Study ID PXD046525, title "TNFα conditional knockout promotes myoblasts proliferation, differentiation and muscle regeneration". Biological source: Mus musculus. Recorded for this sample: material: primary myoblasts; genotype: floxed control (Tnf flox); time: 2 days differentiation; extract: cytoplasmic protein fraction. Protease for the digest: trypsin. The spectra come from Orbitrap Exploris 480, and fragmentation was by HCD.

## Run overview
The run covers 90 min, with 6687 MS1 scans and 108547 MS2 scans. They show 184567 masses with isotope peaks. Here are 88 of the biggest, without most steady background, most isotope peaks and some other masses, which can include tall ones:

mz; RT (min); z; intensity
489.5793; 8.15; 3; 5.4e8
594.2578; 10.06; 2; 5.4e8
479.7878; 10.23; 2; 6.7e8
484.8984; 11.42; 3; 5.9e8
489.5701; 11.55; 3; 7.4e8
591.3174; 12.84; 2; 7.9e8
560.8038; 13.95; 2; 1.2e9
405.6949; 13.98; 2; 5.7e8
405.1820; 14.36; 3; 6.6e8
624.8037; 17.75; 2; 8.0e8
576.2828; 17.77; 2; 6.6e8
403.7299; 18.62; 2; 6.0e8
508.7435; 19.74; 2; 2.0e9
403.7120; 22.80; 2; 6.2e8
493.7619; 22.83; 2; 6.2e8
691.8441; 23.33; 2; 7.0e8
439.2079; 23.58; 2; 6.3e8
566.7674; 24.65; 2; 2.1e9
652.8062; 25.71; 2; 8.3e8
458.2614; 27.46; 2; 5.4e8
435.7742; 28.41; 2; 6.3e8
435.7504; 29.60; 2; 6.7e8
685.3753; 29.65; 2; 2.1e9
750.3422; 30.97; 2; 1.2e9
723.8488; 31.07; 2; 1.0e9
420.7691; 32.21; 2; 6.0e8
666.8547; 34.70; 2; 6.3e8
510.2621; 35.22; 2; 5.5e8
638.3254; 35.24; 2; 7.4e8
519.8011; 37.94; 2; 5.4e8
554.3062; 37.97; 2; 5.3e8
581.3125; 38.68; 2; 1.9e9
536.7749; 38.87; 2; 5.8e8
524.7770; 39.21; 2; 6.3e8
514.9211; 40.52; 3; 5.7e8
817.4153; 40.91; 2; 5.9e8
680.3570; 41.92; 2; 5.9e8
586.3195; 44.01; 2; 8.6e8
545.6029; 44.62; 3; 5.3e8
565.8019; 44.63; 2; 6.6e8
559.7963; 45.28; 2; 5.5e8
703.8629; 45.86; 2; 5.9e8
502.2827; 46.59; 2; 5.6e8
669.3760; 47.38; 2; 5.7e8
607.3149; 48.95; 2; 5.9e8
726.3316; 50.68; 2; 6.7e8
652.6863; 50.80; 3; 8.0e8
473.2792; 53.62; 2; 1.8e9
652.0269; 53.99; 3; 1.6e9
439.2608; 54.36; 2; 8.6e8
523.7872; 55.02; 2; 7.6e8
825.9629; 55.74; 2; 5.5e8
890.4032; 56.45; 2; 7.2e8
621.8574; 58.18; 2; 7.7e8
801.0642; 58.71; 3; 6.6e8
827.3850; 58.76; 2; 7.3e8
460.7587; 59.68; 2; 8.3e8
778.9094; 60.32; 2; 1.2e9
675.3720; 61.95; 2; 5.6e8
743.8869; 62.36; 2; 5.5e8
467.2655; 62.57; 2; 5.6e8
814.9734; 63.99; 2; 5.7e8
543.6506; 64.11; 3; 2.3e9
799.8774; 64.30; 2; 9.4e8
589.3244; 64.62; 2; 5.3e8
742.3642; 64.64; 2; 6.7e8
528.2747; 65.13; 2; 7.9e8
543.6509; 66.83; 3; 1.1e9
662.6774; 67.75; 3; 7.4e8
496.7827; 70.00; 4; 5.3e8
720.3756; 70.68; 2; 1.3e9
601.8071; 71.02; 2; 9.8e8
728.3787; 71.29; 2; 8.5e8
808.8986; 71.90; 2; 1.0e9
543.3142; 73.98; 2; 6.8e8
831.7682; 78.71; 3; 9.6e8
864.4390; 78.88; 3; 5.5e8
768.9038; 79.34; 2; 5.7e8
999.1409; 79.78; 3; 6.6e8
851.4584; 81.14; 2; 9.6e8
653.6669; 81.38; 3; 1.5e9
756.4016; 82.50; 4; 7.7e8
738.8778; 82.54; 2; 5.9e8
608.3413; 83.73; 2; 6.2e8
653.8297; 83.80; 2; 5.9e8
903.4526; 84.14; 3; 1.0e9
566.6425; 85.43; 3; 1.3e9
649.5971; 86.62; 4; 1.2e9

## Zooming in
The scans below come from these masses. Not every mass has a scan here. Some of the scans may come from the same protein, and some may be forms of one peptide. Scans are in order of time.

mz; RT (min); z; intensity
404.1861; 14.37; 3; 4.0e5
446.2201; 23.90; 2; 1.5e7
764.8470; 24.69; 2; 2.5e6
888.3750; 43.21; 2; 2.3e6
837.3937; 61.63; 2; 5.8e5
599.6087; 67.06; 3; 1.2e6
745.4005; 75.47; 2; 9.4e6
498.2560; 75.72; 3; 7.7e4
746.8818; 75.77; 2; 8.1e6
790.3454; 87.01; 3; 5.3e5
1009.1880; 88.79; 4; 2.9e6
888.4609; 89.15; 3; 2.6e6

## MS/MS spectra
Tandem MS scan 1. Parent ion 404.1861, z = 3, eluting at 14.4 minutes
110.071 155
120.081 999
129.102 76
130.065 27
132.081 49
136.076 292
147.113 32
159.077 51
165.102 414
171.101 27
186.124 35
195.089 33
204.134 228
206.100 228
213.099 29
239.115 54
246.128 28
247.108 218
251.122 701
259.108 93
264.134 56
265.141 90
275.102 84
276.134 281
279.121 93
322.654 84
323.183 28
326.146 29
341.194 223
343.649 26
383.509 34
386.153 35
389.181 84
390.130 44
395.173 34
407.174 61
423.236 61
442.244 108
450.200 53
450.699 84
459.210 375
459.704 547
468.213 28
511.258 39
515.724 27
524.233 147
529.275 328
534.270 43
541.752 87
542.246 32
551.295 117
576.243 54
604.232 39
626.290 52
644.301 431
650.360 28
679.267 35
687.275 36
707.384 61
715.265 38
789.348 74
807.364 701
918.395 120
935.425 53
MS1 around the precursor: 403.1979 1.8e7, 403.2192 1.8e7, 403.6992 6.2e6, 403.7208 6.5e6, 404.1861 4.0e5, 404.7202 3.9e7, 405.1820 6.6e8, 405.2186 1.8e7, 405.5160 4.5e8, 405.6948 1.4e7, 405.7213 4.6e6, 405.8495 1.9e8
Candidate peptides: {"QFDSSTFGGHK": 0.65}
Labelled peaks:
y1	147.11
y3	341.19
y3^2	171.10
y9	935.43
y9^2	468.21
y10^2	541.75
b2	276.13
y1-H2O	129.10
y3-H2O	323.18
y9-NH3	918.40
y9-H2O^2	459.21
y9-NH3^2	459.70
b2-NH3	259.11
imm H	110.07
imm F	120.08

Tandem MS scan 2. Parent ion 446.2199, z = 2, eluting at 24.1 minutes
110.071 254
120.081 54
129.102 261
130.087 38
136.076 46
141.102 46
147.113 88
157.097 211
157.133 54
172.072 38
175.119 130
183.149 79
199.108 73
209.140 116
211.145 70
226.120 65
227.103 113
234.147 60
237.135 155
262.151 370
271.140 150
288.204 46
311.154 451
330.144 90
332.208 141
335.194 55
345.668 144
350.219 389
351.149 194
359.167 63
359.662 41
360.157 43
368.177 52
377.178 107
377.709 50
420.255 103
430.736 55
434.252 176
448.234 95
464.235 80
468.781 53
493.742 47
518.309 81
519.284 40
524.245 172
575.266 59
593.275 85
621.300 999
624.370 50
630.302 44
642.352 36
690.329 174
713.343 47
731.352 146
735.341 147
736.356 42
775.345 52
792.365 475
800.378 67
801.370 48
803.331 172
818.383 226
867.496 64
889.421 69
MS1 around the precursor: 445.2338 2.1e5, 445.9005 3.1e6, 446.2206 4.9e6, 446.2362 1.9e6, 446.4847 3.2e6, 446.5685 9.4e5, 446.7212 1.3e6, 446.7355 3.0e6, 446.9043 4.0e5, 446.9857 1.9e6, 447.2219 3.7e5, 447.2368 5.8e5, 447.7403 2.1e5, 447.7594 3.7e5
Candidate peptides: {"VGNPFDSR": 0.99}
Labelled peaks:
y1	175.12
y2	262.15
y3	377.18
y4	524.25
y5	621.30
y5^2	311.15
y6	735.34
y6^2	368.18
y7	792.37
b2	157.10
b3	271.14
y3-H2O	359.17
y6-NH3^2	359.66
y7-NH3	775.35
a2	129.10
internal GN	172.07
internal PFD	360.16
imm F	120.08

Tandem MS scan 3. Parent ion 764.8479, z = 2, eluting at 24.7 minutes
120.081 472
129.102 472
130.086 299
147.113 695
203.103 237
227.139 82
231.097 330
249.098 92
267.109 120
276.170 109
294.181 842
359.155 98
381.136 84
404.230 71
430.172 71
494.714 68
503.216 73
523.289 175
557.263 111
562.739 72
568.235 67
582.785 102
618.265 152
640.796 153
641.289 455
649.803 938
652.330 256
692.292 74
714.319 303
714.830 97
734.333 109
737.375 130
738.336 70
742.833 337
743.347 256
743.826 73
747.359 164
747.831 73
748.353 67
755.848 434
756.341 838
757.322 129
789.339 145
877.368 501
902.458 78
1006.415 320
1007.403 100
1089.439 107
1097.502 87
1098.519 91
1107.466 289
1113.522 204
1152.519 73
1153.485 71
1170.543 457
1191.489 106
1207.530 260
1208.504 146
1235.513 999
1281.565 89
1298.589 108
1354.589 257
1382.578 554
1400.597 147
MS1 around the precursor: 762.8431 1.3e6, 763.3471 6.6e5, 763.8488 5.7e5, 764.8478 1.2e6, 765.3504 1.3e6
Candidate peptides: {"TEQGPQVDETQFK plus a sodium ion in place of a proton (+21.982 Da), site not determined": 0.90}
Labelled peaks:
y1	147.11
y2	294.18
y4	523.29
y5	652.33
y6	789.34
y9	1113.52
y9^2	557.26
y10	1170.54
y11	1298.59
y11^2	649.80
y12^2	714.32
b2	231.10
b3	359.16
b6	641.29
b8	877.37
b9	1006.42
b10	1107.47
b11	1235.51
b12	1382.58
y1-H2O	129.10
y1-NH3	130.09
y2-H2O	276.17
y3-H2O	404.23
y10-H2O	1152.52
y11-NH3	1281.57
y11-H2O^2	640.80
b10-H2O	1089.44
a2	203.10
a12	1354.59
parent-H2O^2	755.85
parent-NH3^2	756.34
imm F	120.08

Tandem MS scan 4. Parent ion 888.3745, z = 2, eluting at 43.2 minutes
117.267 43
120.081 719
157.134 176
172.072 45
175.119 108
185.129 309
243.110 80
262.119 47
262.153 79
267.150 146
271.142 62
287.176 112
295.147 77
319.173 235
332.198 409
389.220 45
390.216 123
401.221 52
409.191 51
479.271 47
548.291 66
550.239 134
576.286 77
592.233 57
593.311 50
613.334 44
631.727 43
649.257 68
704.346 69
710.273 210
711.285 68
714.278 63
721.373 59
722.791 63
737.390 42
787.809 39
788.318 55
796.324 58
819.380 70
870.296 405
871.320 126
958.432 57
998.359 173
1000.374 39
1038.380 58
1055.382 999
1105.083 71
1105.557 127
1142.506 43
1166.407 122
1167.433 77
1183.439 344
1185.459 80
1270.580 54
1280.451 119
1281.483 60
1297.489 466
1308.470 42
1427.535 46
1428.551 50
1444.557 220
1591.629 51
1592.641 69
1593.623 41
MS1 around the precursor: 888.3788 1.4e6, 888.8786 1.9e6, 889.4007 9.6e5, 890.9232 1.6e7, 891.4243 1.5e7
Candidate peptides: {"ALFFNQGQC[Carbamidomethyl]C[Carbamidomethyl]C[Carbamidomethyl]AGSR": 0.99}
Labelled peaks:
y1	175.12
y2	262.15
y3	319.17
y4	390.22
y5	550.24
y6	710.27
y7	870.30
y8	998.36
y9	1055.38
y10	1183.44
y10^2	592.23
y11	1297.49
y11^2	649.26
y12	1444.56
y12^2	722.79
y13	1591.63
y13^2	796.32
b2	185.13
b3	332.20
b4	479.27
b5	593.31
b6	721.37
y10-NH3	1166.41
y11-NH3	1280.45
y12-NH3	1427.54
y12-NH3^2	714.28
y13-NH3^2	787.81
b5-NH3	576.29
b6-NH3	704.35
a2	157.13
internal NQ	243.11
internal FN	262.12
internal FF-CO	267.15
internal FF	295.15
internal FFN	409.19
imm F	120.08
y13 13C	1592.64

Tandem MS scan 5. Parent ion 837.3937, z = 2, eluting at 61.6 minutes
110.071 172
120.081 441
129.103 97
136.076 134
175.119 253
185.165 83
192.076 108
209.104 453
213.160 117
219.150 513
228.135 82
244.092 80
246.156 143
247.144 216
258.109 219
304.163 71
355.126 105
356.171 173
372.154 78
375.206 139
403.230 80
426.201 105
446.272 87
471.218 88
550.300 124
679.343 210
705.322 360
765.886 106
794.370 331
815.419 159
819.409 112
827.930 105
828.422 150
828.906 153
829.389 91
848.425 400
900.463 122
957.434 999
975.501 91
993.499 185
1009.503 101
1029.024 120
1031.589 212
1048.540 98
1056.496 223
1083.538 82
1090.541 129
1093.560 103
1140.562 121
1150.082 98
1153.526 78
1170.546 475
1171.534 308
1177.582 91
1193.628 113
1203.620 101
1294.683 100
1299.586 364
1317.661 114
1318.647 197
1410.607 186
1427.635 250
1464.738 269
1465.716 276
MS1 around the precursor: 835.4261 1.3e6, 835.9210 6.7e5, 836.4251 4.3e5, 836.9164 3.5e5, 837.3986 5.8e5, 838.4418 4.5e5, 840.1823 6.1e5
Candidate peptides: {"FVQENVYDEFVER": 0.99}
Labelled peaks:
y1	175.12
y2	304.16
y3	403.23
y4	550.30
y5	679.34
y6	794.37
y7	957.43
y8	1056.50
y9	1170.55
y10	1299.59
y11	1427.64
b2	247.14
b3	375.21
y9-NH3	1153.53
y11-H2O^2	705.32
a2	219.15
internal VQ	228.14
internal EN	244.09
internal QE	258.11
internal QEN	372.15
internal VQEN	471.22
imm F	120.08
imm Y	136.08

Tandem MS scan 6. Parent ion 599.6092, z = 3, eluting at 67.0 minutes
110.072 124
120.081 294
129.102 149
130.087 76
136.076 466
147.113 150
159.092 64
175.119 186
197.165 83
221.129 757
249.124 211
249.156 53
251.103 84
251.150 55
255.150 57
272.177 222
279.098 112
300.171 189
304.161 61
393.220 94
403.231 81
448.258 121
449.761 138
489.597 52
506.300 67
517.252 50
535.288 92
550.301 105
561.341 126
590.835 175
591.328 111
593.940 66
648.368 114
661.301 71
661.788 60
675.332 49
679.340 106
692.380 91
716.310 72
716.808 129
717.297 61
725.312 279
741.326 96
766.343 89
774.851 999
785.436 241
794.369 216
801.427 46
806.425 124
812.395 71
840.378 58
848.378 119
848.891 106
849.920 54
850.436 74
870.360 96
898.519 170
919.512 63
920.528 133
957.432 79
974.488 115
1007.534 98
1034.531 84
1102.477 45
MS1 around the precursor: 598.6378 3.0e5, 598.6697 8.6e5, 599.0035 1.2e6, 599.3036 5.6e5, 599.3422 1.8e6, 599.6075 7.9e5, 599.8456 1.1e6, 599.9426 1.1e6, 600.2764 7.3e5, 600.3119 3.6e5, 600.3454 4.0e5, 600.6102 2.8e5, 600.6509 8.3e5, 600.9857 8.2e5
Relative to scan 5, the neutral mass is about 123.03 Da heavier. Shared peaks include that scan's y1, y2, y3, y4, y5, y6 and y7.
Candidate peptides: {"TFVQENVYDEFVER and a sodium ion in place of a proton (+21.982 Da), position not fixed by the fragments": 0.90}
Labelled peaks:
y1	175.12
y2	304.16
y3	403.23
y4	550.30
y5	679.34
y6	794.37
y7	957.43
y11^2	725.31
y12^2	774.85
y13^2	848.38
b2	249.12
b6	741.33
b7	840.38
y11-H2O^2	716.31
y11-NH3^2	716.81
y12-NH3^2	766.34
a2	221.13
a7	812.40
parent-NH3^3	593.94
internal YD-CO	251.10
internal YD	279.10
imm F	120.08
imm Y	136.08

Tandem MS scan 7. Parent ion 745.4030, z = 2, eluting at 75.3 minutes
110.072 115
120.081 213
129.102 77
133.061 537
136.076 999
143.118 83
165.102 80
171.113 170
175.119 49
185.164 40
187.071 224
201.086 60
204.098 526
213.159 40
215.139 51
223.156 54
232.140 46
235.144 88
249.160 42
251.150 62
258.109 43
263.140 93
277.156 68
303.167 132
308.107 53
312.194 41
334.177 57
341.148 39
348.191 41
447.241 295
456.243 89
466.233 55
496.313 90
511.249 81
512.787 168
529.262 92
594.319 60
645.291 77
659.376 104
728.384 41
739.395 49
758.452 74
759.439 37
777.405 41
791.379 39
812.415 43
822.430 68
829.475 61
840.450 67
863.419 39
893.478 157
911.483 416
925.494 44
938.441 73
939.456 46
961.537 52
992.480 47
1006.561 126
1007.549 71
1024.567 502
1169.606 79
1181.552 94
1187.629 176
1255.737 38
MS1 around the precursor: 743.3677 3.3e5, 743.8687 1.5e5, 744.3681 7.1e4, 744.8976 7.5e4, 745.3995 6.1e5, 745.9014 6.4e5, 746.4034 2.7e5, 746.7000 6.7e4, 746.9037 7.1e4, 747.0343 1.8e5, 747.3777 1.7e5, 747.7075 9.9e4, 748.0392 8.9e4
Candidate peptides: {"VAEQTPLTALYVAN": 0.99}
Labelled peaks:
y1	133.06
y2	204.10
y3	303.17
y4	466.23
y9	961.54
b2	171.11
b5	529.26
b7	739.40
b8	840.45
b9	911.48
b10	1024.57
b11	1187.63
y2-NH3	187.07
b5-H2O	511.25
b8-H2O	822.43
b9-H2O	893.48
b10-H2O	1006.56
b10-NH3	1007.55
a2	143.12
internal AE	201.09
internal LT	215.14
internal YV-CO	235.14
internal LY-CO	249.16
internal EQ	258.11
internal YV	263.14
internal LY	277.16
internal TPL	312.19
internal YVA	334.18
internal ALY	348.19
internal PLTAL	496.31
internal PLTALY	659.38
imm Y	136.08

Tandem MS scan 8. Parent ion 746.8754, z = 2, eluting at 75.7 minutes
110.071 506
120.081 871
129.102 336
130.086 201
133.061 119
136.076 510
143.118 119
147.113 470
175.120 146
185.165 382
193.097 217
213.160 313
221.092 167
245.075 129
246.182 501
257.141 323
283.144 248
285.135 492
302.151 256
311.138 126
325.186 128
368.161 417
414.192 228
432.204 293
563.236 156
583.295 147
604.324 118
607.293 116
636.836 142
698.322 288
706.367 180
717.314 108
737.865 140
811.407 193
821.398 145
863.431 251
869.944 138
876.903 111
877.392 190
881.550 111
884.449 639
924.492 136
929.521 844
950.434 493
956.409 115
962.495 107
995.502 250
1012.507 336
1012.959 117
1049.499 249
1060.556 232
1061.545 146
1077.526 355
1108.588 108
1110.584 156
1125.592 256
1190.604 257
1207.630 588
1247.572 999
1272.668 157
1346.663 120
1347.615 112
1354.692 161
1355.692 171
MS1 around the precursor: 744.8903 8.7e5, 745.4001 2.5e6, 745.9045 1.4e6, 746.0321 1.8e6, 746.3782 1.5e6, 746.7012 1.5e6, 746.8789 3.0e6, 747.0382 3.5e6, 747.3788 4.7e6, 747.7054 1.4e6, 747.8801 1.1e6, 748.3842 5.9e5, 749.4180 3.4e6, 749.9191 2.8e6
Candidate peptides: {"GYFIQPTVFGDVK, carrying a sodium ion in place of a proton (+21.982 Da) at an undetermined site": 0.90}
Labelled peaks:
y1	147.11
y2	246.18
y8	884.45
y9	1012.51
y10	1125.59
y11	1272.67
y11^2	636.84
b2	221.09
b3	368.16
b11	1247.57
y1-H2O	129.10
y1-NH3	130.09
a2	193.10
parent-H2O^2	737.87
imm F	120.08
imm Y	136.08

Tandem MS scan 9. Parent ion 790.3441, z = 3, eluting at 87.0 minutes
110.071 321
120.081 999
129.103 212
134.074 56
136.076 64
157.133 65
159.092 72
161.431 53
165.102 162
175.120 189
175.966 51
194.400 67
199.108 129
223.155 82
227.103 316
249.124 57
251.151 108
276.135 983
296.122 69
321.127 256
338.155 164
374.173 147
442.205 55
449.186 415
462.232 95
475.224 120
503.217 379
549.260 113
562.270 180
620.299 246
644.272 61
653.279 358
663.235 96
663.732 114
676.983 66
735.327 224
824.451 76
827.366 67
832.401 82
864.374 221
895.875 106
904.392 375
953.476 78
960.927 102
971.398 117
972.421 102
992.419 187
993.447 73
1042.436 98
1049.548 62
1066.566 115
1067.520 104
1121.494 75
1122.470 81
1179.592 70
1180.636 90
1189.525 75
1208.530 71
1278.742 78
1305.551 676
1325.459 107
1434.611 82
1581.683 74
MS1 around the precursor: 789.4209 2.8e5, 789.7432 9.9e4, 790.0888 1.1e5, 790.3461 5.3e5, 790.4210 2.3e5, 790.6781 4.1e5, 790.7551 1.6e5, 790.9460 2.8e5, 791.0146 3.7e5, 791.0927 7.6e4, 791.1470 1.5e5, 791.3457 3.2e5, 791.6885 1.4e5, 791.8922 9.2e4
Candidate peptides: {"[Acetyl]-MFQIPEFEPSEQEDASATDR": 0.99}
Labelled peaks:
y1	175.12
y4	462.23
y5	549.26
y6	620.30
y7	735.33
y8	864.37
y9	992.42
y12	1305.55
y12^2	653.28
y13	1434.61
y14	1581.68
y16^2	904.39
y17^2	960.93
b2	321.13
b3	449.19
b4	562.27
y3-NH3	374.17
y12-H2O^2	644.27
y16-NH3^2	895.88
internal PE-CO	199.11
internal PE	227.10
internal FQ	276.14
internal PEFE	503.22
imm F	120.08

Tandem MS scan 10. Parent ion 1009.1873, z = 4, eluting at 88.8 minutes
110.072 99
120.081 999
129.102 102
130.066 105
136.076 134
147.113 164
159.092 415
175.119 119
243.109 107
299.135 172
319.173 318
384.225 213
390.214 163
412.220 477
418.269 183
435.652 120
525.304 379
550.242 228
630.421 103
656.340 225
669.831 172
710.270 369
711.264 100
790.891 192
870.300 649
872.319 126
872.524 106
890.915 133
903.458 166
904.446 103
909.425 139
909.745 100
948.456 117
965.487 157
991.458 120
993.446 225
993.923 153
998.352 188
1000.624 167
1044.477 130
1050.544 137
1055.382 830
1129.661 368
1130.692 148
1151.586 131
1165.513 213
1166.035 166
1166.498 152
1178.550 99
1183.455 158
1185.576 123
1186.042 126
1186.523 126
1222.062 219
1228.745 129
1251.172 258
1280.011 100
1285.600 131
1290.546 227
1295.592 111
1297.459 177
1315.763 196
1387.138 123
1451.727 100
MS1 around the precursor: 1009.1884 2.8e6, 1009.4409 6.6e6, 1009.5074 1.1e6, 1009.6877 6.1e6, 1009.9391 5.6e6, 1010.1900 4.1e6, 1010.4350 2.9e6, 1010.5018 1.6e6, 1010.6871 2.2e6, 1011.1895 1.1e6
Relative to scan 4, this peptide measures about 2257.99 Da heavier. Recurring here: that scan's y3, y4, y5, y6, y7, y8, y9 and y10.
Candidate peptides: {"SPNIIMSDADMDWAVEQAHFALFFNQGQC[Carbamidomethyl]C[Carbamidomethyl]C[Carbamidomethyl]AGSR": 0.99}
Labelled peaks:
y1	175.12
y3	319.17
y4	390.21
y5	550.24
y6	710.27
y7	870.30
y7^2	435.65
y8	998.35
y9	1055.38
y10	1183.46
y11	1297.46
b3	299.14
b4	412.22
b5	525.30
b6	656.34
b10	1044.48
b12	1290.55
b21^2	1165.51
b22^2	1222.06
b23^2	1295.59
a4	384.23
internal NQ	243.11
imm H	110.07
imm F	120.08
imm W	159.09
Another precursor seems to contribute: QFAPIHAEAPEFIEMSVEQEILVTGIK, 3+, precursor 1009.53. Ions: y1 147.11, y4 418.27, y6 630.42, b9 965.49, b13 1451.73

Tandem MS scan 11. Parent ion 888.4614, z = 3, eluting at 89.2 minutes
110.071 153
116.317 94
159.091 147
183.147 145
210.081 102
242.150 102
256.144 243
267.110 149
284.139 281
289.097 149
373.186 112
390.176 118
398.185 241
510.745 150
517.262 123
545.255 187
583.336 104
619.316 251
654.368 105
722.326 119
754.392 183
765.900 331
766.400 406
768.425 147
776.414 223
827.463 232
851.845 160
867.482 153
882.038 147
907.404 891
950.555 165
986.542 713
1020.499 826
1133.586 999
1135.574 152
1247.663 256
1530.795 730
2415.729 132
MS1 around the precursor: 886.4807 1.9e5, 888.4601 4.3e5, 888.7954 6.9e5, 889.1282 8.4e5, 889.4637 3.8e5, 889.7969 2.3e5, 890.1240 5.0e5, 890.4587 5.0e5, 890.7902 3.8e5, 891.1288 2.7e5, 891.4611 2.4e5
Candidate peptides: {"HEPVGVCGQIIPWNFPLLMQAWK": 0.90}
Labelled peaks:
y6	776.41
y8	986.54
y10	1247.66
y12	1530.80
y12^2	765.90
b2	267.11
b6	619.32
b7	722.33
b8^2	390.18
b9	907.40
b10	1020.50
b10^2	510.75
b11	1133.59
internal QI	242.15
internal PW-CO	256.14
internal PW	284.14
internal CGQ	289.10
internal PWN	398.19
internal PWNF	545.26
internal PLLMQA	654.37
imm H	110.07
imm W	159.09
y12^2 13C	766.40

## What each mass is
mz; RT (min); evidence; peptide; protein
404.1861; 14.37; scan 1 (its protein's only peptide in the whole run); QFDSSTFGGHK (uncertain); Abl1, if the peptide is right (rests on one peptide)
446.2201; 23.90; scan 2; VGNPFDSR; Aldh2
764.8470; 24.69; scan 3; TEQGPQVDETQFK + a sodium ion in place of a proton (+21.982 Da) (site open); Aldh2
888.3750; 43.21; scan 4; ALFFNQGQC[Carbamidomethyl]C[Carbamidomethyl]C[Carbamidomethyl]AGSR; Aldh2
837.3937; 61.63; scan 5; FVQENVYDEFVER; Aldh2
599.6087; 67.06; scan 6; TFVQENVYDEFVER plus a sodium ion in place of a proton (+21.982 Da), site not determined; Aldh2
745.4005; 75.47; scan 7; VAEQTPLTALYVAN; Aldh2
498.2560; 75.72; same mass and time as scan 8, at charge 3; GYFIQPTVFGDVK and a sodium ion in place of a proton (+21.982 Da), position not fixed by the fragments; Aldh2
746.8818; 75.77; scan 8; GYFIQPTVFGDVK + a sodium ion in place of a proton (+21.982 Da) (site open); Aldh2
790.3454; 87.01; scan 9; [Acetyl]-MFQIPEFEPSEQEDASATDR; Bad
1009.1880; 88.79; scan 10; SPNIIMSDADMDWAVEQAHFALFFNQGQC[Carbamidomethyl]C[Carbamidomethyl]C[Carbamidomethyl]AGSR; Aldh2
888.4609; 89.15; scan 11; HEPVGVCGQIIPWNFPLLMQAWK; Aldh2

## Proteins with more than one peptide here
- Scans 2, 3, 4, 5, 6, 7, 8, 10 and 11: 9 peptides of Aldehyde dehydrogenase, mitochondrial (Aldh2, P47738). These scans cover residues 175-197, 212-225, 292-340, 350-370 and 397-409 of its 519 residues.